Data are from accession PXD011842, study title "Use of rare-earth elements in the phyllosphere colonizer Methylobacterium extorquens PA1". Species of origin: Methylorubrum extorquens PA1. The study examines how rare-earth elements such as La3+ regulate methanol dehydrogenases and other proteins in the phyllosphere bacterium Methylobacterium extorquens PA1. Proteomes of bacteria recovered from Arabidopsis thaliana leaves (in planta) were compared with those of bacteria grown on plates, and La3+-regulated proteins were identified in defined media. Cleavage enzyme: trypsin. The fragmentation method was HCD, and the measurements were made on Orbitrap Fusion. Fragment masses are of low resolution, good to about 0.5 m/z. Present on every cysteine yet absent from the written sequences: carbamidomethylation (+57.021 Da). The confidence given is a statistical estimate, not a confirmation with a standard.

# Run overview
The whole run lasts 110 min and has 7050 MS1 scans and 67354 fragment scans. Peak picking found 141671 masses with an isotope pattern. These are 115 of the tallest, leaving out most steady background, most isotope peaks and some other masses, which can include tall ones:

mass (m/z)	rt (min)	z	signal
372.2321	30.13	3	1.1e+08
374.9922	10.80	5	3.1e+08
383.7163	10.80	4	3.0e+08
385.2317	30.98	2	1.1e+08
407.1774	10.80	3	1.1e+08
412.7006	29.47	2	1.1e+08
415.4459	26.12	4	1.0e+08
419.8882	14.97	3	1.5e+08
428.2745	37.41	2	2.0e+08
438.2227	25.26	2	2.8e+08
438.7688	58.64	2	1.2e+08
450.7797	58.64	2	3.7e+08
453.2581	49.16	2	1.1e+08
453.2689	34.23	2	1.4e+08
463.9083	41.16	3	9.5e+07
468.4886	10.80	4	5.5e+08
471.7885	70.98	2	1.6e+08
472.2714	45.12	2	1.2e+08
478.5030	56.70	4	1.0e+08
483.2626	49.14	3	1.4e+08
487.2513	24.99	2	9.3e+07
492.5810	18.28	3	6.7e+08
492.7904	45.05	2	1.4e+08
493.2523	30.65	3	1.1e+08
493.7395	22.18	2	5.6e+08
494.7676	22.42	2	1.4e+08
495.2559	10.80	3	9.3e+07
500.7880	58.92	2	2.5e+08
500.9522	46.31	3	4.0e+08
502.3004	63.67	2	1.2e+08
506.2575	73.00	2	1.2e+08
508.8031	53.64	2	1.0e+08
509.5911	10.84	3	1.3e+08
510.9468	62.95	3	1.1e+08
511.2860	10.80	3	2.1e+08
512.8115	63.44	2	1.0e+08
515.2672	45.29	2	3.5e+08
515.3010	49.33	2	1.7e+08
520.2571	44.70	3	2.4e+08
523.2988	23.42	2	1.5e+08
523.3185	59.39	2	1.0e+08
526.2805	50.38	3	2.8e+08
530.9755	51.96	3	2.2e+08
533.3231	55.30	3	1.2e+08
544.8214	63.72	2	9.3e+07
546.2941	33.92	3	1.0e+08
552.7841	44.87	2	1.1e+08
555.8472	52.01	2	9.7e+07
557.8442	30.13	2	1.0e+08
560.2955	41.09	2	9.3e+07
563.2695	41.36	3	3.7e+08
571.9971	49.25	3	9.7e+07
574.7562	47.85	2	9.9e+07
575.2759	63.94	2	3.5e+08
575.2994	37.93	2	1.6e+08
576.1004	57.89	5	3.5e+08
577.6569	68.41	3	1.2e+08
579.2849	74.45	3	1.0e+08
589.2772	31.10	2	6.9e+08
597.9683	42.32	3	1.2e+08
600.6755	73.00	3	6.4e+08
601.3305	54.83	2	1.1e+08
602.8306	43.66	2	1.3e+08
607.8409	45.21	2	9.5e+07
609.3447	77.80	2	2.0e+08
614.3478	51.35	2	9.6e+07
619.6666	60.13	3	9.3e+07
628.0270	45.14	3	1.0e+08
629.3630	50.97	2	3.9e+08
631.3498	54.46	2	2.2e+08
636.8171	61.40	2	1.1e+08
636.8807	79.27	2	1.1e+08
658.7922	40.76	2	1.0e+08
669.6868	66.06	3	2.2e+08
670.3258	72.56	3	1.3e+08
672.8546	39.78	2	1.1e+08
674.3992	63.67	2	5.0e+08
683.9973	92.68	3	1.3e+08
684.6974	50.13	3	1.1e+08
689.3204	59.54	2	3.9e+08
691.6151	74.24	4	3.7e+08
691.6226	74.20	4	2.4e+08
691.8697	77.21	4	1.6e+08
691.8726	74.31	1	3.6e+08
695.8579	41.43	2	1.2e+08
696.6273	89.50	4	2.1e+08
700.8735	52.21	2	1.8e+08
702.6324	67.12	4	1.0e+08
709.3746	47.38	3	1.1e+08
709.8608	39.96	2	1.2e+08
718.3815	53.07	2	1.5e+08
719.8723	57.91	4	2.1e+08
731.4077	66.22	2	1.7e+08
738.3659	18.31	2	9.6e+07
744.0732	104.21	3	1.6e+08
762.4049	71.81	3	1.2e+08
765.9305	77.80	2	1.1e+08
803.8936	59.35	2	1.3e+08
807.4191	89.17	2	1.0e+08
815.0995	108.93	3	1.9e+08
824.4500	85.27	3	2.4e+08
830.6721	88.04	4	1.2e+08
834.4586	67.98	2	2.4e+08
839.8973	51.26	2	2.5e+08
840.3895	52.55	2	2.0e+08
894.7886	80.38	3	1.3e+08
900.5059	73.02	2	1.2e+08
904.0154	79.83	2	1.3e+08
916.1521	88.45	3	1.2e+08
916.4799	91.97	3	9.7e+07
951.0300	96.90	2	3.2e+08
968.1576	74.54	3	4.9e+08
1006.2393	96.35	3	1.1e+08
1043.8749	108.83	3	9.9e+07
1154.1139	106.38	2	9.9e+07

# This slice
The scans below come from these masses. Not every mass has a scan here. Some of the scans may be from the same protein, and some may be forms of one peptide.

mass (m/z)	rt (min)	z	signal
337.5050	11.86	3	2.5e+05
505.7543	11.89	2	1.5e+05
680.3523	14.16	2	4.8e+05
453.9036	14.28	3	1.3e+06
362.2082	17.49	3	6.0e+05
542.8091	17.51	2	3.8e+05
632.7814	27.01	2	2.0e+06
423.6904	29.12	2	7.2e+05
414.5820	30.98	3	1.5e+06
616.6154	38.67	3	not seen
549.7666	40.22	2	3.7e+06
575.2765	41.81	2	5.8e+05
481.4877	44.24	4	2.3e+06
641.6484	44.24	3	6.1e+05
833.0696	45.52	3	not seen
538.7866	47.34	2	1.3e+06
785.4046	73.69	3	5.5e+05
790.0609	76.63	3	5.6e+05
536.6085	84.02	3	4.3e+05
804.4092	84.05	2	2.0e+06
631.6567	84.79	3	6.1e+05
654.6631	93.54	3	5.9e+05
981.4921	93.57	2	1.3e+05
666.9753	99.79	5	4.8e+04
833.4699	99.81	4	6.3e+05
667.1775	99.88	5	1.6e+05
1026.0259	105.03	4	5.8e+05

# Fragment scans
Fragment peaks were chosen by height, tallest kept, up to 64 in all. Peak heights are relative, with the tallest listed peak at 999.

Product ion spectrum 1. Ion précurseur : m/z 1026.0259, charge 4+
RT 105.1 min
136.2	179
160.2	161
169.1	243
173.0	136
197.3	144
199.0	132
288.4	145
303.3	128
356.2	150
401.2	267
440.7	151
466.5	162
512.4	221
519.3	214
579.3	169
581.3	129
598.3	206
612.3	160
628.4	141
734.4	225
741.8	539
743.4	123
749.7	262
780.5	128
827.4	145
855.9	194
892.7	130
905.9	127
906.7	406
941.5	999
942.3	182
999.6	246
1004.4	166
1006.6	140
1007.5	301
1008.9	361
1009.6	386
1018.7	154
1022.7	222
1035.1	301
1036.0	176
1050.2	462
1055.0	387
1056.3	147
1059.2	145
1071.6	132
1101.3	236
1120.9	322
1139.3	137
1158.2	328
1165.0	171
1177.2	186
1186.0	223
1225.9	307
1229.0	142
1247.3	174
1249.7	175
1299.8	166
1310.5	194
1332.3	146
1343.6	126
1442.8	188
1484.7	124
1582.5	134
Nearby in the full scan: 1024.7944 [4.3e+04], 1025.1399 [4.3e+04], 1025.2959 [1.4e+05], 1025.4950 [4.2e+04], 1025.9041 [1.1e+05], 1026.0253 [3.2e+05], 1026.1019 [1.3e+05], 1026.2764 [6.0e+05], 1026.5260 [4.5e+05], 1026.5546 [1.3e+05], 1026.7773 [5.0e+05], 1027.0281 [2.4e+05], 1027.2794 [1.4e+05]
Peptide candidates:
* IDATLTQPVPVYWTYITAWATPDGTVQFRDDIYKR (90%)
Identified fragments:
mz,ion
303.3,y2
466.5,y3
579.3,y4
749.7,y12²⁺
905.9,y15²⁺
941.5,y16²⁺
1120.9,y19²⁺
1177.2,y20²⁺
1022.7,y25³⁺
1055.0,y26³⁺
401.2,b4
743.4,b7
1484.7,b13
1249.7,y21-H2O²⁺
1018.7,b10-H2O
1008.9,b18-H2O²⁺
136.2,imm(Y)

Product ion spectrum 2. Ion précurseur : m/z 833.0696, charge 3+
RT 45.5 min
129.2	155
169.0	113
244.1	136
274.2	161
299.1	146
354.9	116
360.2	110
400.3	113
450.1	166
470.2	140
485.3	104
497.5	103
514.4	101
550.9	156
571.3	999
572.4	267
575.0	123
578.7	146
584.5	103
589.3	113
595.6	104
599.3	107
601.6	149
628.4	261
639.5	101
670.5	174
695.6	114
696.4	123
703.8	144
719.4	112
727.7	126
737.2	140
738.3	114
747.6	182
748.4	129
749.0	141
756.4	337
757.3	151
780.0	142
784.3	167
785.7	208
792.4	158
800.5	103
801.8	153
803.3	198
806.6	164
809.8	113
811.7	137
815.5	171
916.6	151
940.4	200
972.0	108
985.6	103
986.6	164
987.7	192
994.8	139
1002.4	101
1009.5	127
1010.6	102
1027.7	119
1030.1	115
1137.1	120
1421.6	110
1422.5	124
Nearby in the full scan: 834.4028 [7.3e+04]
Peptide candidates:
* HGLSQTGQMSPATQAAM(+15.99)NVPAEVR (90%)
Identified fragments:
mz,ion
274.2,y2
571.3,y5
1002.4,y9
940.4,b9
514.4,b10²⁺
792.4,b8-NH3
589.3,b12-H2O²⁺
703.8,b14-H2O²⁺
784.3,y7 or b16²⁺
572.4,y5 isotope

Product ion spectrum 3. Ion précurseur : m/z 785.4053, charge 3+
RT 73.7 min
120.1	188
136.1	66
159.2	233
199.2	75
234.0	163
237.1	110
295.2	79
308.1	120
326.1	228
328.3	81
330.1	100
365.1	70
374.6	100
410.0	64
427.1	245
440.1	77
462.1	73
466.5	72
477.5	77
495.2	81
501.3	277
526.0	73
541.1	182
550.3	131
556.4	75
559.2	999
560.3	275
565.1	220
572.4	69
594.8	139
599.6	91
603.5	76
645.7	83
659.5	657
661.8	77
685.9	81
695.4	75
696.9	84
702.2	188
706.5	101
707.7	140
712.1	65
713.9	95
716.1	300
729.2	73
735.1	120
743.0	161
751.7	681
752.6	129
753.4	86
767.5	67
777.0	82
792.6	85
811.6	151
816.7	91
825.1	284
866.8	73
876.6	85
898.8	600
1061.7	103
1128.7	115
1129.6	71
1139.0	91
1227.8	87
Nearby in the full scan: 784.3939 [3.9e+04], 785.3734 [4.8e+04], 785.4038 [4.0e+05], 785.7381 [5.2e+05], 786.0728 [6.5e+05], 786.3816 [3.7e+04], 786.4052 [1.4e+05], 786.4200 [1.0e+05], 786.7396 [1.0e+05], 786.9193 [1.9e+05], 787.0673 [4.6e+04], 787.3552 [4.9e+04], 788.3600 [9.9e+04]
Peptide candidates:
* VHAKPGSAIAGAQEIAFFPPMTGG (99%)
Identified fragments:
mz,ion
234.0,y3
365.1,y4
462.1,y5
559.2,y6
237.1,b2
308.1,b3
374.6,b8²⁺
495.2,b11²⁺
594.8,b13²⁺
659.5,b14²⁺
440.1,b14³⁺
716.1,b15²⁺
751.7,b16²⁺
501.3,b16³⁺
825.1,b17²⁺
550.3,b17³⁺
898.8,b18²⁺
599.6,b18³⁺
541.1,y6-H2O
572.4,b6-H2O
120.1,imm(F)
560.3,y6 isotope

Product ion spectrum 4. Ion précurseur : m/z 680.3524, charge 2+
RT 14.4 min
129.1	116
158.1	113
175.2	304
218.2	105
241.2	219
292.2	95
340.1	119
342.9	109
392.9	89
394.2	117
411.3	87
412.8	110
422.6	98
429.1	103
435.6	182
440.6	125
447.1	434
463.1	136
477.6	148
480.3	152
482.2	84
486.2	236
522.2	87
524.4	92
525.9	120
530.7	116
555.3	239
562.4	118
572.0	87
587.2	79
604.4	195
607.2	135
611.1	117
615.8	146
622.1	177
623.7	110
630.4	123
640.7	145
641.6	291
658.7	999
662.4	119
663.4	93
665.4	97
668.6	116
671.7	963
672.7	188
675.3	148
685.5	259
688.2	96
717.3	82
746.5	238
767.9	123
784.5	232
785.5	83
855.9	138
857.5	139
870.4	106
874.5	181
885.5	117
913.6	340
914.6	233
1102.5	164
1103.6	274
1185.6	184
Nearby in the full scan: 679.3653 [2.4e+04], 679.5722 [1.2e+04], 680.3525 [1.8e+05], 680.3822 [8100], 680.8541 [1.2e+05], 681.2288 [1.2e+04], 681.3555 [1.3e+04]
Peptide candidates:
* TRVEQAVESGQR (99%)
Identified fragments:
mz,ion
175.2,y1
447.1,y4
675.3,y6
746.5,y7
874.5,y8
1102.5,y10
486.2,b4
685.5,b6
784.5,b7
913.6,b8
1185.6,b11
158.1,y1-NH3
241.2,b2-NH3
885.5,a8
671.7,parent-H2O²⁺
785.5,b7 isotope
914.6,b8 isotope

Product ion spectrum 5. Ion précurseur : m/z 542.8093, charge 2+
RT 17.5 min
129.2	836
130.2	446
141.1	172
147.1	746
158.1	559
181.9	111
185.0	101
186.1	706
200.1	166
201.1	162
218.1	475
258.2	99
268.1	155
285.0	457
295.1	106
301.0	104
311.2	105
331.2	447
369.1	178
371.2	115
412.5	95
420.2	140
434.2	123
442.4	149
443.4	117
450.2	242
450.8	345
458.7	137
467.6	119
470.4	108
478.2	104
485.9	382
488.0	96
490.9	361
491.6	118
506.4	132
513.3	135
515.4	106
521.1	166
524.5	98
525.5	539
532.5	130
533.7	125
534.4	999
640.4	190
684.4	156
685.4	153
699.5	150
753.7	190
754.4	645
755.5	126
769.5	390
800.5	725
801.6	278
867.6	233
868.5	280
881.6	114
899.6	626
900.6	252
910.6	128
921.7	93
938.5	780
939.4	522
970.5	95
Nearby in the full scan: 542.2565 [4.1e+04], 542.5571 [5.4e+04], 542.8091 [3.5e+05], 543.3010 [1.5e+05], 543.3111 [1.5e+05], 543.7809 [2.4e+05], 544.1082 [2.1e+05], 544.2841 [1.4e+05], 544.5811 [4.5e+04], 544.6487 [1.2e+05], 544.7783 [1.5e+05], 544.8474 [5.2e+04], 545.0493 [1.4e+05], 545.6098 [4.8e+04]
Peptide candidates:
* NAVTRPDLAK (99%)
Identified fragments:
mz,ion
147.1,y1
218.1,y2
331.2,y3
699.5,y6
800.5,y7
899.6,y8
970.5,y9
485.9,y9²⁺
186.1,b2
754.4,b7
867.6,b8
938.5,b9
129.2,y1-H2O
200.1,y2-H2O
881.6,y8-H2O
268.1,b3-NH3
369.1,b4-NH3
158.1,a2
755.5,b7 isotope
801.6,y7 isotope
900.6,y8 isotope
939.4,b9 isotope

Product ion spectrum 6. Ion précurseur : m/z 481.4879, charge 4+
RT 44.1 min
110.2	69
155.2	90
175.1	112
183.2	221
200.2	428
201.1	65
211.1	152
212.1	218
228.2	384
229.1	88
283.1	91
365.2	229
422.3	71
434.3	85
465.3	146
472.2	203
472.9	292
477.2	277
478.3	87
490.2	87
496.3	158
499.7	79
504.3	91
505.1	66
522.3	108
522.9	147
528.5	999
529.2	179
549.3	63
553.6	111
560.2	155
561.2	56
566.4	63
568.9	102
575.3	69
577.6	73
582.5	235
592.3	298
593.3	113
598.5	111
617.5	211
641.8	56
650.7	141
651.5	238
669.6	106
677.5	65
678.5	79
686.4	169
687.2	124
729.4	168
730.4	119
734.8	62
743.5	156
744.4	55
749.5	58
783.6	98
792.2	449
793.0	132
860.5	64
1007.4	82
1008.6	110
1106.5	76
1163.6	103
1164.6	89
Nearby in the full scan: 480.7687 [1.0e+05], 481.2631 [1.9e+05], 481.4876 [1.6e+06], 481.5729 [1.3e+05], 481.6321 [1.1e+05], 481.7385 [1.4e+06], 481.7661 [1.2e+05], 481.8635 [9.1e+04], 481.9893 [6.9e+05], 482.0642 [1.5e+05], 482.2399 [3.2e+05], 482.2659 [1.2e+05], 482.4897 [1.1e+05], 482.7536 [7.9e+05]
Peptide candidates:
* INIPNAHGVFMHDTNSR (99%)
Identified fragments:
mz,ion
175.1,y1
592.3,y5
729.4,y6
365.2,y6²⁺
860.5,y7
1007.4,y8
504.3,y8²⁺
1106.5,y9
553.6,y9²⁺
1163.6,y10
582.5,y10²⁺
650.7,y11²⁺
434.3,y11³⁺
686.4,y12²⁺
743.5,y13²⁺
792.2,y14²⁺
528.5,y14³⁺
228.2,b2
575.3,y5-NH3
641.8,y11-H2O²⁺
677.5,y12-H2O²⁺
211.1,b2-NH3
200.2,a2
110.2,imm(H)
593.3,y5 isotope
1164.6,y10 isotope

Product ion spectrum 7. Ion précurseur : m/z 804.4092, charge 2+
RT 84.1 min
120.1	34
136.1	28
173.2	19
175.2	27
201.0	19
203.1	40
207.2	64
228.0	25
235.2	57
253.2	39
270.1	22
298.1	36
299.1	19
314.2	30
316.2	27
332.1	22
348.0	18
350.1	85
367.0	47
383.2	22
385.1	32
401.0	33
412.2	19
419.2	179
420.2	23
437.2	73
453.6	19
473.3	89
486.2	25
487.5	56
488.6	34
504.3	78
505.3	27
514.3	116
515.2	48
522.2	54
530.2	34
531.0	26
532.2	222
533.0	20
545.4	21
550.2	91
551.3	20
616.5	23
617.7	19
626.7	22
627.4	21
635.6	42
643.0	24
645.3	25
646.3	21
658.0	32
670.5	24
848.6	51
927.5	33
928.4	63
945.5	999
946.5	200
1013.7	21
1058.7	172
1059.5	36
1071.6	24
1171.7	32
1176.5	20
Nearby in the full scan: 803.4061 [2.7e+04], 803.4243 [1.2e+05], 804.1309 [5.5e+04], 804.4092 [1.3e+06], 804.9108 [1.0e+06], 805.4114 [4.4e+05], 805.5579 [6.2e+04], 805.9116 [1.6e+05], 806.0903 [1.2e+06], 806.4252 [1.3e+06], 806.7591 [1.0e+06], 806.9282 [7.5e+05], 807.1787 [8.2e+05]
Peptide candidates:
* SFDSIIPTMAEQIR (98%)
Identified fragments:
mz,ion
175.2,y1
545.4,y4
616.5,y5
945.5,y8
473.3,y8²⁺
1058.7,y9
1171.7,y10
235.2,b2
350.1,b3
437.2,b4
550.2,b5
270.1,y2-H2O
927.5,y8-H2O
928.4,y8-NH3
332.1,b3-H2O
419.2,b4-H2O
532.2,b5-H2O
645.3,b6-H2O
207.2,a2
522.2,a5
120.1,imm(F)
420.2,b4-H2O isotope
551.3,b5 isotope
946.5,y8 isotope
1059.5,y9 isotope

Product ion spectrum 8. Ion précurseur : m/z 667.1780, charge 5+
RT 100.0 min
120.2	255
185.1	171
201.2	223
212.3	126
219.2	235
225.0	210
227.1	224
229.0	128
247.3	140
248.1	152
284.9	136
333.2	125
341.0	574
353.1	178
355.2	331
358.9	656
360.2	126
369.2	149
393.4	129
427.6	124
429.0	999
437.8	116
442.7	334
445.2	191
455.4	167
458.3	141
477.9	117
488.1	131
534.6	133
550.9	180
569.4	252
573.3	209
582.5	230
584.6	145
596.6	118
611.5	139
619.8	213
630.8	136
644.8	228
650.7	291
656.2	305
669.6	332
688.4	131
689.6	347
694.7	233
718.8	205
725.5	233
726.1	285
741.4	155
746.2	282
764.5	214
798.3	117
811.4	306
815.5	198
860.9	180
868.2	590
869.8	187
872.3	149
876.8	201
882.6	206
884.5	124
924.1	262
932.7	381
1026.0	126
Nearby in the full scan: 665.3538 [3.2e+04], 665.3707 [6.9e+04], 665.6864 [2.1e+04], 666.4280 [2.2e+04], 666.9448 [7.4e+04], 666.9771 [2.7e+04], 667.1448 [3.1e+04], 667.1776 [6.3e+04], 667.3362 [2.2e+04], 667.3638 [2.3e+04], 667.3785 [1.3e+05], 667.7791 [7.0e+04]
Peptide candidates:
* FVITNIPAALVQTVENGQVVTLHAAGVGKIDR via the M+1 peak (55%)
* anything else (45%)
Identified fragments:
mz,ion
815.5,y8
811.4,y16²⁺
868.2,y17²⁺
932.7,y18²⁺
247.3,b2
360.2,b3
688.4,b6
429.0,b8²⁺
884.5,b17²⁺
219.2,a2

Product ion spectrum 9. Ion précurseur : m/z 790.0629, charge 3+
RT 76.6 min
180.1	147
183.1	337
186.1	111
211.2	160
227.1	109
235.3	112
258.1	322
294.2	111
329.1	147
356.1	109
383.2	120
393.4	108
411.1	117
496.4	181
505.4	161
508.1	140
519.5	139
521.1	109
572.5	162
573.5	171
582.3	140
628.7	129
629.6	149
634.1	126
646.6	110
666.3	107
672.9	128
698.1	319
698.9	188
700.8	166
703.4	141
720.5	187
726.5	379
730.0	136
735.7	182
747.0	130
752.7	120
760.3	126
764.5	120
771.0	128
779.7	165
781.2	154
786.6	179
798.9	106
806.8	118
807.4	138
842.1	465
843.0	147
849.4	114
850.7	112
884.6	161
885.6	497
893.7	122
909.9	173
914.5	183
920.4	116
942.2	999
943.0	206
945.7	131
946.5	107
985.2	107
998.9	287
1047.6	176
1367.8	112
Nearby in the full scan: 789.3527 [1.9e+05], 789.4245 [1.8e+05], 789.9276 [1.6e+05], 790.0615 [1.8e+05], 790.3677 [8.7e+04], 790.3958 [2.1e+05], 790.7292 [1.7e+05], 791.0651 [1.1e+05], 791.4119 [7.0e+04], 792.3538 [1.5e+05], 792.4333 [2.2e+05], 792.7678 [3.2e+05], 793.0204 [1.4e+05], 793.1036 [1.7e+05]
Peptide candidates:
* SSTPILSPDTIAATESMAEKYR (90%)
Identified fragments:
mz,ion
666.3,y5
884.6,y7
735.7,y13²⁺
842.1,y15²⁺
885.6,y16²⁺
942.2,y17²⁺
998.9,y18²⁺
786.6,b16²⁺
258.1,b3-H2O
628.7,y11²⁺ or y17³⁺

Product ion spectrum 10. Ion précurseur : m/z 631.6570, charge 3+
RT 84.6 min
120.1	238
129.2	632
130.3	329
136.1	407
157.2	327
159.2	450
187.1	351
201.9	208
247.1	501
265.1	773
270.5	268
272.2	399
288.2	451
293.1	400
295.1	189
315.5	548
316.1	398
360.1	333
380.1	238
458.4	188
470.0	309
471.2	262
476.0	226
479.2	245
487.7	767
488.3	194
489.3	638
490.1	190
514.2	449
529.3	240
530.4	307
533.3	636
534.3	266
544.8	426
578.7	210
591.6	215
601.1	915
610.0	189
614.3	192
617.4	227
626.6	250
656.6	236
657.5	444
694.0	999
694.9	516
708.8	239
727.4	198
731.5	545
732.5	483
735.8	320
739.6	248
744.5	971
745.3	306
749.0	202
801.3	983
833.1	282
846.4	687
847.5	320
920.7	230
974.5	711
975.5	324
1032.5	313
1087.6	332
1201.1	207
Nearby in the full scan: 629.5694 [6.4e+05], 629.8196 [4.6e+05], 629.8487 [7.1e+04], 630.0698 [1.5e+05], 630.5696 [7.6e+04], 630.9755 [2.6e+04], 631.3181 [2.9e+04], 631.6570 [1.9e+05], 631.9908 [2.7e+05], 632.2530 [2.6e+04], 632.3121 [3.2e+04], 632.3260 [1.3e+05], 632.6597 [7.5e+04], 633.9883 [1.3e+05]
Peptide candidates:
* EYITWLLKDTPGWDR (99%)
Identified fragments:
mz,ion
533.3,y4
731.5,y6
846.4,y7
974.5,y8
487.7,y8²⁺
1087.6,y9
544.8,y9²⁺
601.1,y10²⁺
694.0,y11²⁺
744.5,y12²⁺
801.3,y13²⁺
293.1,b2
265.1,a2
136.1,imm(Y)
159.2,imm(W)
534.3,y4 isotope
847.5,y7 isotope
975.5,y8 isotope

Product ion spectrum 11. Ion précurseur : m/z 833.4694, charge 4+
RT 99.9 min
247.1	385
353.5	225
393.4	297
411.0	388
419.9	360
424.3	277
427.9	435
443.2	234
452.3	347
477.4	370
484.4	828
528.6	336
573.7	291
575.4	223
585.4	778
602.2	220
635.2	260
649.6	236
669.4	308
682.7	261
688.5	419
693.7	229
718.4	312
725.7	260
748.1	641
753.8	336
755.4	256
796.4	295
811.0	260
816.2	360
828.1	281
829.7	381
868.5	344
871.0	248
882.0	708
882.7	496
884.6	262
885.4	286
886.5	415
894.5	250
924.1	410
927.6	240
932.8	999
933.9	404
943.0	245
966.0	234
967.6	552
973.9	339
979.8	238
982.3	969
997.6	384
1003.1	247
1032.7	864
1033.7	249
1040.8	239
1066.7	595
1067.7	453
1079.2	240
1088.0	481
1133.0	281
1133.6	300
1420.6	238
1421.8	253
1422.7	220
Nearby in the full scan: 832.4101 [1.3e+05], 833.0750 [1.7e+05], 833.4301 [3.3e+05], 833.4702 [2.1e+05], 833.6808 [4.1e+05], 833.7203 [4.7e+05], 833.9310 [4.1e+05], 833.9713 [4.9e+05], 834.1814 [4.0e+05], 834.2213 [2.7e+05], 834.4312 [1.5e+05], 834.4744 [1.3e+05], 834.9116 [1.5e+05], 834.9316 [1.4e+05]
Peptide candidates:
* FVITNIPAALVQTVENGQVVTLHAAGVGKIDR (90%)
Identified fragments:
mz,ion
886.5,y9
811.0,y16²⁺
932.8,y18²⁺
982.3,y19²⁺
1032.7,y20²⁺
882.0,y26³⁺
247.1,b2
575.4,b5
688.5,b6
393.4,b7²⁺
927.6,b9
1040.8,b10
884.6,b17²⁺
443.2,b4-H2O

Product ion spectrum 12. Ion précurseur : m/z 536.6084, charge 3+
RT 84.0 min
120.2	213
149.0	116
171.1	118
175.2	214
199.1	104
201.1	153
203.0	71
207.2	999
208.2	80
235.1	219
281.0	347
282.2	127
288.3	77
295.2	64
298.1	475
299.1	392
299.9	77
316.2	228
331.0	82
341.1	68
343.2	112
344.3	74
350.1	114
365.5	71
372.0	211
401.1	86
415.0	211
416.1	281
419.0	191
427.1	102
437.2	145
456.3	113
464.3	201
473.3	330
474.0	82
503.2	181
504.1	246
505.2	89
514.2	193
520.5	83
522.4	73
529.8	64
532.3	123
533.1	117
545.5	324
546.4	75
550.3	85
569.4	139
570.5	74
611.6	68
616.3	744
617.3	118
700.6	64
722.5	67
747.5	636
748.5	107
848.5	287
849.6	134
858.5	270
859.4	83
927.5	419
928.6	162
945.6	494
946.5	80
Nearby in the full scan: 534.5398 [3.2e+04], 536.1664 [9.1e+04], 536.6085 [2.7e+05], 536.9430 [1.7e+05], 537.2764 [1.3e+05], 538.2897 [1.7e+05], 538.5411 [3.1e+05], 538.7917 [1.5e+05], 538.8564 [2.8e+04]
The same neutral mass as scan 7, at another charge and at about the same time. Recurring here: scan 7's b3, b4, b5, y1, y4, y5, y8 and y8²⁺.
Peptide candidates:
* SFDSIIPTMAEQIR (99%)
Identified fragments:
mz,ion
175.2,y1
288.3,y2
545.5,y4
616.3,y5
747.5,y6
848.5,y7
945.6,y8
473.3,y8²⁺
529.8,y9²⁺
235.1,b2
350.1,b3
437.2,b4
550.3,b5
207.2,a2
522.4,a5
532.3,b10²⁺ or b5-H2O
120.2,imm(F)
546.4,y4 isotope
617.3,y5 isotope
748.5,y6 isotope
849.6,y7 isotope
946.5,y8 isotope

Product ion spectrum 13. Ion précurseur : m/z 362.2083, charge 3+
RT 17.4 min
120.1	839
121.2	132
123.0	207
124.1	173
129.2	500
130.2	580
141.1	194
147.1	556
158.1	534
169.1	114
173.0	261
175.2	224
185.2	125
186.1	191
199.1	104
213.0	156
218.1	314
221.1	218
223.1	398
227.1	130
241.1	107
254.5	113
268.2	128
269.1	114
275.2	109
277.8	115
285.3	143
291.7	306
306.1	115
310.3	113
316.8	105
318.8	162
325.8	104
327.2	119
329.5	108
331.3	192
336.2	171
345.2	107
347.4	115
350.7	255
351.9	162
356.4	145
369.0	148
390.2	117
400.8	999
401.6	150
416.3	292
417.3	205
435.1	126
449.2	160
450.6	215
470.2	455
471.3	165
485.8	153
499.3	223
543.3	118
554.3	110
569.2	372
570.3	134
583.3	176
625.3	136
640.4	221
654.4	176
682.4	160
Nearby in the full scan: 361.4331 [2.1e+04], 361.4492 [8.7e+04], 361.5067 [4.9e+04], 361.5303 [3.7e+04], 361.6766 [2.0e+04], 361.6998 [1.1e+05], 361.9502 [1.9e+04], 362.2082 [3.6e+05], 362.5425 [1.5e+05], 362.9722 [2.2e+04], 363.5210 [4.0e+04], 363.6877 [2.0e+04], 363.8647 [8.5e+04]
The same neutral mass as scan 5, at another charge and at about the same time. Shared peaks include that scan's b2, y1, y2, y3 and y9²⁺.
Peptide candidates:
* NAVTRPDLAK (99%)
Identified fragments:
mz,ion
147.1,y1
218.1,y2
331.3,y3
543.3,y5
400.8,y7²⁺
450.6,y8²⁺
485.8,y9²⁺
186.1,b2
285.3,b3
470.2,b9²⁺
129.2,y1-H2O
158.1,a2
356.4,parent-H2O³⁺

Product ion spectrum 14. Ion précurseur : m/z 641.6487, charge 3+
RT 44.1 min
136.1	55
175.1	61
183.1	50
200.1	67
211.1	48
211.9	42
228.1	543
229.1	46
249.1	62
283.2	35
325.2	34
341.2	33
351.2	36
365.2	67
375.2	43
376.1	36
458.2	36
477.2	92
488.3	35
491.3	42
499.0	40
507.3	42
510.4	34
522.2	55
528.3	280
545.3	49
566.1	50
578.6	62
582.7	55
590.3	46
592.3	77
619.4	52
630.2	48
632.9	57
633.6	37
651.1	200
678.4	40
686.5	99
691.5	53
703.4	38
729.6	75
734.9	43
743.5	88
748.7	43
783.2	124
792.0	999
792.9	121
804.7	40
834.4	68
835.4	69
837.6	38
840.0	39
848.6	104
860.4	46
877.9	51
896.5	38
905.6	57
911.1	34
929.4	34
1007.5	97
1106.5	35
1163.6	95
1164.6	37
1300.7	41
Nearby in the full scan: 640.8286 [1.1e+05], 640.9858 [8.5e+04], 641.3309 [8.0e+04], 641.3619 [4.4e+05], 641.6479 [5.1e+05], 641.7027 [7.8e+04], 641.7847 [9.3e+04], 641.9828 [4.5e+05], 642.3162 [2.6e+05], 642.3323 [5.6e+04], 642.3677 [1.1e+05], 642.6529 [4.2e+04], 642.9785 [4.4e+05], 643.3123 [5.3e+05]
Same neutral mass as scan 6, in a different charge state and at about the same time. Recurring here: that scan's y7, y8, y9, y10, y11²⁺, y12²⁺, y14²⁺ and y14³⁺.
Peptide candidates:
* INIPNAHGVFMHDTNSR (99%)
Identified fragments:
mz,ion
175.1,y1
477.2,y4
592.3,y5
729.6,y6
860.4,y7
1007.5,y8
1106.5,y9
1163.6,y10
1300.7,y11
651.1,y11²⁺
686.5,y12²⁺
792.0,y14²⁺
528.3,y14³⁺
848.6,y15²⁺
905.6,y16²⁺
228.1,b2
341.2,b3
783.2,y14-H2O²⁺
200.1,a2
743.5,y13²⁺ or b7-NH3
1164.6,y10 isotope

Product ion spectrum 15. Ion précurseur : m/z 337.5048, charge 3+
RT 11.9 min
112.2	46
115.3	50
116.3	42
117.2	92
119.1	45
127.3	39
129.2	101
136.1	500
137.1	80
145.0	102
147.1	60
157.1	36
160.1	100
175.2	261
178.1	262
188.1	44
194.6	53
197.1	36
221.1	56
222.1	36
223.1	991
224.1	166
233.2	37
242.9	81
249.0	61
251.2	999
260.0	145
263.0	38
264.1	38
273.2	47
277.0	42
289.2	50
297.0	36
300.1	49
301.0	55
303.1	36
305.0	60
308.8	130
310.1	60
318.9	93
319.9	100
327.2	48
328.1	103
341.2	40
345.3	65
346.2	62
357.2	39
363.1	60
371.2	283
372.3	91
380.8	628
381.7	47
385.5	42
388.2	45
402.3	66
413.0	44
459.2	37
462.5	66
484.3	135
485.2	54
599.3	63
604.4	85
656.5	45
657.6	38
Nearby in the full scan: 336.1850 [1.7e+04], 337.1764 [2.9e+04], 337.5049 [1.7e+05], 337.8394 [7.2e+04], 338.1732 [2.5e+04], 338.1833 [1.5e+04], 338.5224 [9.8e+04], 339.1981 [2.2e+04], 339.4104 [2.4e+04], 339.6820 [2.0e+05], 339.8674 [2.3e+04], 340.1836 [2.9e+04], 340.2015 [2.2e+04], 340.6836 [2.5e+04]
Peptide candidates:
* SYSGDLGRR (90%)
Identified fragments:
mz,ion
175.2,y1
388.2,y3
380.8,y7²⁺
371.2,y3-NH3
484.3,y4-NH3
223.1,a2
251.2,y4²⁺ or b2
308.8,y5²⁺ or y8³⁺
136.1,imm(Y)
372.3,y3-NH3 isotope
485.2,y4-NH3 isotope

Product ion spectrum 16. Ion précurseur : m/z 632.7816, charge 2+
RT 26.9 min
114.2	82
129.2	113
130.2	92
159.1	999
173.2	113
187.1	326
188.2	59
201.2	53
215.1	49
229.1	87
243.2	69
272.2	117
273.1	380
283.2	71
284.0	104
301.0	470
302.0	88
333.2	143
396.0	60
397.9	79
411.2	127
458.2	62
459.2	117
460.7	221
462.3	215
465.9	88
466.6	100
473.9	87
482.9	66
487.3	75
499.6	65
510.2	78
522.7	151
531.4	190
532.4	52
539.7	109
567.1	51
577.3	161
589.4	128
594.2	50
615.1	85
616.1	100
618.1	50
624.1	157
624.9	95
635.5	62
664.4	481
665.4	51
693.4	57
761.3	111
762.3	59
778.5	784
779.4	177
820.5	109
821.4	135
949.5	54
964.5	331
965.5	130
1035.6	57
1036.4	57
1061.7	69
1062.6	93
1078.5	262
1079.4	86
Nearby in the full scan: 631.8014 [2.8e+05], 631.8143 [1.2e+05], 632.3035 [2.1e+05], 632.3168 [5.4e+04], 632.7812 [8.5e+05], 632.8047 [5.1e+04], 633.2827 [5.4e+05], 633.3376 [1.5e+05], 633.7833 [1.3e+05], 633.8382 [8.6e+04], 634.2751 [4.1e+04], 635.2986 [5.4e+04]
Peptide candidates:
* SVNWNSDEGTR (99%)
Identified fragments:
mz,ion
333.2,y3
462.3,y4
577.3,y5
664.4,y6
778.5,y7
964.5,y8
482.9,y8²⁺
1078.5,y9
539.7,y9²⁺
589.4,y10²⁺
187.1,b2
301.0,b3
487.3,b4
761.3,y7-NH3
473.9,y8-H2O²⁺
283.2,b3-H2O
273.1,a3
624.1,parent-H2O²⁺
665.4,y6 isotope
762.3,y7-NH3 isotope
779.4,y7 isotope
965.5,y8 isotope
1079.4,y9 isotope

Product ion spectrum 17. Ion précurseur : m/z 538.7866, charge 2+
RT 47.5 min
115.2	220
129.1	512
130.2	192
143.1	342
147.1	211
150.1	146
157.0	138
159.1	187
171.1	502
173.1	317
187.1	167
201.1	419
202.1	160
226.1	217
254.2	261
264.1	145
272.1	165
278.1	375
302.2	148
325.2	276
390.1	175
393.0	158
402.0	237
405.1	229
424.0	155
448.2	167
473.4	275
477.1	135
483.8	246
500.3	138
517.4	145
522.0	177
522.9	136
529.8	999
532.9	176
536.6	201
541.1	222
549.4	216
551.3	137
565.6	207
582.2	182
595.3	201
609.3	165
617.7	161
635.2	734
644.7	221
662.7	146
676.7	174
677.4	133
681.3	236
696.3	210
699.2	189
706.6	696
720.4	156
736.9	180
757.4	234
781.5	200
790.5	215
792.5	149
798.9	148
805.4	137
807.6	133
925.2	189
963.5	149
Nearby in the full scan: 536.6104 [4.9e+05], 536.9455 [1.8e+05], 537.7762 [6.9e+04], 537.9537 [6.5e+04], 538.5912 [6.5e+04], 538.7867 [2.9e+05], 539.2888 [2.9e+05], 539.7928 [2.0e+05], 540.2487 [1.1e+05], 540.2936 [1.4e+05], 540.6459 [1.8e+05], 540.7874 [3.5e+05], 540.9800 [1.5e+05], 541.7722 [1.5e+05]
Peptide candidates:
* LGTVAIEDMK (99%)
Identified fragments:
mz,ion
147.1,y1
278.1,y2
635.2,y5
805.4,y7
963.5,y9
171.1,b2
272.1,b3
129.1,y1-H2O
254.2,b3-H2O
143.1,a2
529.8,parent-H2O²⁺

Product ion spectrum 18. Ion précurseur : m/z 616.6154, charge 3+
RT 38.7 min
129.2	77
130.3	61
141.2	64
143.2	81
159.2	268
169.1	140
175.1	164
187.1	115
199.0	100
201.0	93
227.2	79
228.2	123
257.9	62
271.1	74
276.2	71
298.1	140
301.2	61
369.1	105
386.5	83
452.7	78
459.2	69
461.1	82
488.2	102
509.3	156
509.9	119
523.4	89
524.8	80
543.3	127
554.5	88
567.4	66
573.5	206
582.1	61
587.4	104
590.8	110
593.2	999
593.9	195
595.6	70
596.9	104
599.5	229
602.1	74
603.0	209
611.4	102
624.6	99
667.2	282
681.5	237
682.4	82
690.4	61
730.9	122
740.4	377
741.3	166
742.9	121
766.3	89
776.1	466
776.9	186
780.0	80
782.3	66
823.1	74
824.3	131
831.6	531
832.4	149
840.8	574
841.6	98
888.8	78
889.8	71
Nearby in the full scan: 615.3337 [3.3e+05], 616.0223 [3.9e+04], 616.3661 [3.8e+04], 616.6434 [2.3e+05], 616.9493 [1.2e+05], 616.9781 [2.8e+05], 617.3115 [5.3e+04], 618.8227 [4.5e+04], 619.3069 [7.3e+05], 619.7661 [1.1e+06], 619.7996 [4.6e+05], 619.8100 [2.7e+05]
Relative to scan 16, the neutral mass is about 583.28 Da heavier. Recurring here: that scan's b2 and b3. Moved by the same mass, divided by the ion's charge: scan 16's y9²⁺ to 831.6 (y13²⁺ here).
Peptide candidates:
* SVNWNSDEGTRYTYR (99%)
Identified fragments:
mz,ion
175.1,y1
602.1,y4
523.4,y8²⁺
624.6,y10²⁺
681.5,y11²⁺
831.6,y13²⁺
187.1,b2
301.2,b3
740.4,y5-H2O
169.1,b2-H2O
741.3,y5-H2O isotope

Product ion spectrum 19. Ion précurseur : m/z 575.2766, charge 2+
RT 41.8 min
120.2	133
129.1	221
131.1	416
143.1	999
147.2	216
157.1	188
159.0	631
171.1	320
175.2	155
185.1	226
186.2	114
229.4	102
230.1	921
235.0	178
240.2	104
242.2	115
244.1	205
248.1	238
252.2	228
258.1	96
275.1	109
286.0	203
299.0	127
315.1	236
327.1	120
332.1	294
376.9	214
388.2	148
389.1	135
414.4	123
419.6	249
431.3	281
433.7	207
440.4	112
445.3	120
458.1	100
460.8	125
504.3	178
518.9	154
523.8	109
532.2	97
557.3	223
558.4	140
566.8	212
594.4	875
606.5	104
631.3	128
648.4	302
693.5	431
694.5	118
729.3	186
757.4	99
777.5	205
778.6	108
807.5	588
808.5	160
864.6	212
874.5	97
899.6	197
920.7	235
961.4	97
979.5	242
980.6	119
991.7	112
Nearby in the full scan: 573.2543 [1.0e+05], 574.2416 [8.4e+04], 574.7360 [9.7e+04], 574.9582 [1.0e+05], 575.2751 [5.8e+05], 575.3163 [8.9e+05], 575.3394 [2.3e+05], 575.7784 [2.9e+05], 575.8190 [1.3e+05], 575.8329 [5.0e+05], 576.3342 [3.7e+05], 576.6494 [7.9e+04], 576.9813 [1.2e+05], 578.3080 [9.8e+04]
Peptide candidates:
* GLDSEMELQK (99%)
Identified fragments:
mz,ion
147.2,y1
275.1,y2
388.2,y3
648.4,y5
777.5,y6
864.6,y7
979.5,y8
171.1,b2
961.4,y8-H2O
143.1,a2
778.6,y6 isotope
980.6,y8 isotope

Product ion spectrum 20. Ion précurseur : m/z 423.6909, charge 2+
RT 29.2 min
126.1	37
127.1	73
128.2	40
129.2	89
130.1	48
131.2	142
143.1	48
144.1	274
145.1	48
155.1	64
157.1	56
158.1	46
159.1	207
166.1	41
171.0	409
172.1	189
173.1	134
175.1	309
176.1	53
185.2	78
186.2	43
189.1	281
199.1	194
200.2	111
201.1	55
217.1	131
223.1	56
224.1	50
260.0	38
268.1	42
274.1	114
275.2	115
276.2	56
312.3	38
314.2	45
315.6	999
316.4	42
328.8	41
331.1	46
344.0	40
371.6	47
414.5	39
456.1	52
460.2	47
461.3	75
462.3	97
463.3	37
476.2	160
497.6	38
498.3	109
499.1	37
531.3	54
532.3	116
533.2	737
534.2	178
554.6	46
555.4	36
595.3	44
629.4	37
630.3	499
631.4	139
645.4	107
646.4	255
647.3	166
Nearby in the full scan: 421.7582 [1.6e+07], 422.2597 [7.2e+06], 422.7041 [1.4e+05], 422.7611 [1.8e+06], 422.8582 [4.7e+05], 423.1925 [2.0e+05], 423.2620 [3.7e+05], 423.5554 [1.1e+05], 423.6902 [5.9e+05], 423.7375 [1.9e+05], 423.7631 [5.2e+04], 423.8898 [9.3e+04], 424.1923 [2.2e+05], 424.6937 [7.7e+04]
Peptide candidates:
* DTPGWDR (90%)
Identified fragments:
mz,ion
175.1,y1
476.2,y3
533.2,y4
630.3,y5
315.6,y5²⁺
217.1,b2
314.2,b3
157.1,y1-H2O
199.1,b2-H2O
189.1,a2
159.1,imm(W)
534.2,y4 isotope
631.4,y5 isotope

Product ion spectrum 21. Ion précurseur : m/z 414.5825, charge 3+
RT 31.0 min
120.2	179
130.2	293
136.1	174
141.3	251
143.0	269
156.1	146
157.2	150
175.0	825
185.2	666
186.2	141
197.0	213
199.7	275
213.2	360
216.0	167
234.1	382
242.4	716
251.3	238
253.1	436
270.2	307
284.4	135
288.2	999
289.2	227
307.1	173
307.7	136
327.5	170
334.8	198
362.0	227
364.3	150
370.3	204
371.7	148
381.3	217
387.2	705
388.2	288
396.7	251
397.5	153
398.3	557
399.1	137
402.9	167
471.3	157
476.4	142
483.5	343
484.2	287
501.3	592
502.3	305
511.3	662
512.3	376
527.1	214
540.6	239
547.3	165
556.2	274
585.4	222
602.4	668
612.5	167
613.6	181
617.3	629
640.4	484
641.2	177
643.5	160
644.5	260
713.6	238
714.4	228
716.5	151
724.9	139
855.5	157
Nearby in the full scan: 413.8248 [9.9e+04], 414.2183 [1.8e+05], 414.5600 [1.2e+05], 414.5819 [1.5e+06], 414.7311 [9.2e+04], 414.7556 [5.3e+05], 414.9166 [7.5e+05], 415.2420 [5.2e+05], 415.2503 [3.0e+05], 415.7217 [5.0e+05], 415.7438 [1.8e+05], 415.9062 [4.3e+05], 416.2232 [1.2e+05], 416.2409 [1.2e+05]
Peptide candidates:
* LRQLETNVIR (99%)
Identified fragments:
mz,ion
175.0,y1
288.2,y2
387.2,y3
501.3,y4
251.3,y4²⁺
602.4,y5
270.2,b2
398.3,b3
199.7,b3²⁺
511.3,b4
640.4,b5
371.7,b6²⁺
855.5,b7
484.2,y4-NH3
253.1,b2-NH3
370.3,a3 or y3-NH3
399.1,b3 isotope
641.2,b5 isotope

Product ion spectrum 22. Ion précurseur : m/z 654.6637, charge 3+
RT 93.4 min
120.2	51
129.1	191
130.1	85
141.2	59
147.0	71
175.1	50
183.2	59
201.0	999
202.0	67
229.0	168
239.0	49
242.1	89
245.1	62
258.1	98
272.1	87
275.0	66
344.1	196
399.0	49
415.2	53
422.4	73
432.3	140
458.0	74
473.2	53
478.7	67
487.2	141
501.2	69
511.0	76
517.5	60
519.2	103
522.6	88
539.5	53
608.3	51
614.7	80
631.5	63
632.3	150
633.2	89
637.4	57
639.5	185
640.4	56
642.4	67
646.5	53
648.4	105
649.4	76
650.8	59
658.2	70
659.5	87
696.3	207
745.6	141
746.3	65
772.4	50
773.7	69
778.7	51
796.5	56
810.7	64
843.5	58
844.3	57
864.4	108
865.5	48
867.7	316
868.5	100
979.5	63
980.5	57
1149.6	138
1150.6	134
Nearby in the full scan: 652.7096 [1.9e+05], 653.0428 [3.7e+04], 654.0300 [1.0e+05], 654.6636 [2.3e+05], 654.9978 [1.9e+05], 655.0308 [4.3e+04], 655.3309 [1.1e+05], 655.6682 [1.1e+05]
Against scan 19, this peptide measures about 812.43 Da heavier. Recurring here: scan 19's y1, y2, y5, y7 and y8.
Peptide candidates:
* DLDEVLKGLDSEMELQK (99%)
Identified fragments:
mz,ion
147.0,y1
275.0,y2
648.4,y5
864.4,y7
979.5,y8
1149.6,y10
639.5,y11²⁺
696.3,y12²⁺
745.6,y13²⁺
867.7,y15²⁺
229.0,b2
344.1,b3
473.2,b4
129.1,y1-H2O
258.1,y2-NH3
796.5,b7-NH3
201.0,a2
865.5,y7 isotope

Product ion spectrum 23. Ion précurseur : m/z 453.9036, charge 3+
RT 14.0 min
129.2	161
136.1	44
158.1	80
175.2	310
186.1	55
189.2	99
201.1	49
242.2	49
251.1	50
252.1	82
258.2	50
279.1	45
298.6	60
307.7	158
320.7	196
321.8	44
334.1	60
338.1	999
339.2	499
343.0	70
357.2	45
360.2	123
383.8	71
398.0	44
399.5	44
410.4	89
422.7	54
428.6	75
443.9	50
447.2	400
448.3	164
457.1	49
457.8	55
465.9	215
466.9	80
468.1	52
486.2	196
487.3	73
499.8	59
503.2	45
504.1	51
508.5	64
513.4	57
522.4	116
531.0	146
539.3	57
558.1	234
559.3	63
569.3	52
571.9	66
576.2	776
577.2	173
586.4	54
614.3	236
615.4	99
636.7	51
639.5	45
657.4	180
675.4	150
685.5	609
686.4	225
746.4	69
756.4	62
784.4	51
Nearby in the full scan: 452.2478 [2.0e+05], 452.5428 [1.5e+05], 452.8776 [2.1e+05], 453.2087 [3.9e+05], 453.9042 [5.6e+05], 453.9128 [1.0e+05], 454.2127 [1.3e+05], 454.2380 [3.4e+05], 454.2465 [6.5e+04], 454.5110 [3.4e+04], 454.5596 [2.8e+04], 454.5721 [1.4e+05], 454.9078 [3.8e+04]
Same neutral mass as scan 4, in a different charge state and at about the same time. Shared peaks include that scan's b4, b6, b7, y1, y4, y6 and y7.
Peptide candidates:
* TRVEQAVESGQR (99%)
Identified fragments:
mz,ion
175.2,y1
360.2,y3
447.2,y4
576.2,y5
675.4,y6
338.1,y6²⁺
746.4,y7
258.2,b2
357.2,b3
486.2,b4
614.3,b5
307.7,b5²⁺
685.5,b6
784.4,b7
158.1,y1-NH3
657.4,y6-H2O or a6
448.3,y4 isotope
487.3,b4 isotope
577.2,y5 isotope
615.4,b5 isotope
686.4,b6 isotope

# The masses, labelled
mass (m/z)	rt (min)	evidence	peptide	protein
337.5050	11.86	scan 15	SYSGDLGRR	L,D-transpeptidase family protein (A0A1P8QIM4)
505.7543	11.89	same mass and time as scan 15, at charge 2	SYSGDLGRR	L,D-transpeptidase family protein (A0A1P8QIM4)
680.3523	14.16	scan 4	TRVEQAVESGQR	L,D-transpeptidase family protein (A0A1P8QIM4)
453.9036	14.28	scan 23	TRVEQAVESGQR	L,D-transpeptidase family protein (A0A1P8QIM4)
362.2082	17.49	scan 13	NAVTRPDLAK	DUF2059 domain-containing protein (A0A1S1P3X1)
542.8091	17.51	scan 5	NAVTRPDLAK	DUF2059 domain-containing protein (A0A1S1P3X1)
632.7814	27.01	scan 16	SVNWNSDEGTR	L,D-transpeptidase family protein (A0A1P8QIM4)
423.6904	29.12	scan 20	DTPGWDR	L,D-transpeptidase family protein (A0A1P8QIM4)
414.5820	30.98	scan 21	LRQLETNVIR	L,D-transpeptidase family protein (A0A1P8QIM4)
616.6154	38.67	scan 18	SVNWNSDEGTRYTYR	L,D-transpeptidase family protein (A0A1P8QIM4)
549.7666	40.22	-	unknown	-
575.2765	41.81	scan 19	GLDSEMELQK	DUF2059 domain-containing protein (A0A1S1P3X1)
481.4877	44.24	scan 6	INIPNAHGVFMHDTNSR	L,D-transpeptidase family protein (A0A1P8QIM4)
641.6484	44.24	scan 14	INIPNAHGVFMHDTNSR	L,D-transpeptidase family protein (A0A1P8QIM4)
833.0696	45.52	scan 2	HGLSQTGQMSPATQAAM(+15.99)NVPAEVR	L,D-transpeptidase family protein (A0A1P8QIM4)
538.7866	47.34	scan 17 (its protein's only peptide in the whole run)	LGTVAIEDMK	Sugar phosphate isomerase/epimerase (A0AAX3WA49) (rests on one peptide)
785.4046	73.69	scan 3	VHAKPGSAIAGAQEIAFFPPMTGG	moaD
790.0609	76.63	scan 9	SSTPILSPDTIAATESMAEKYR	L,D-transpeptidase family protein (A0A1P8QIM4)
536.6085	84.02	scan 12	SFDSIIPTMAEQIR	DUF2059 domain-containing protein (A0A1S1P3X1)
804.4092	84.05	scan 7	SFDSIIPTMAEQIR	DUF2059 domain-containing protein (A0A1S1P3X1)
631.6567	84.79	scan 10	EYITWLLKDTPGWDR	L,D-transpeptidase family protein (A0A1P8QIM4)
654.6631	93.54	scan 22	DLDEVLKGLDSEMELQK	DUF2059 domain-containing protein (A0A1S1P3X1)
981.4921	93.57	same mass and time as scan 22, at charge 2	DLDEVLKGLDSEMELQK	DUF2059 domain-containing protein (A0A1S1P3X1)
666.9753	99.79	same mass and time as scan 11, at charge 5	FVITNIPAALVQTVENGQVVTLHAAGVGKIDR	L,D-transpeptidase family protein (A0A1P8QIM4)
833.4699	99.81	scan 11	FVITNIPAALVQTVENGQVVTLHAAGVGKIDR	L,D-transpeptidase family protein (A0A1P8QIM4)
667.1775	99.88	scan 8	FVITNIPAALVQTVENGQVVTLHAAGVGKIDR via the M+1 peak (uncertain)	L,D-transpeptidase family protein (A0A1P8QIM4), if the peptide is right
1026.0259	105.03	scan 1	IDATLTQPVPVYWTYITAWATPDGTVQFRDDIYKR	L,D-transpeptidase family protein (A0A1P8QIM4)

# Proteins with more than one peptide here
- Scans 1, 2, 4, 6, 9, 10, 11, 14, 15, 16, 18, 20, 21 and 23: 12 peptides of L,D-transpeptidase family protein (KEC54_08040, A0A1P8QIM4, Methylorubrum extorquens). These scans cover residues 54-75, 139-172, 175-215, 273-287, 302-318 and 340-401 of its 434 residues. Scan 8 may belong here too.
- Scans 5, 7, 12, 13, 19 and 22: 4 peptides of DUF2059 domain-containing protein (BK022_12715, A0A1S1P3X1, Methylorubrum extorquens). These scans cover residues 80-93 and 95-121 of its 198 residues.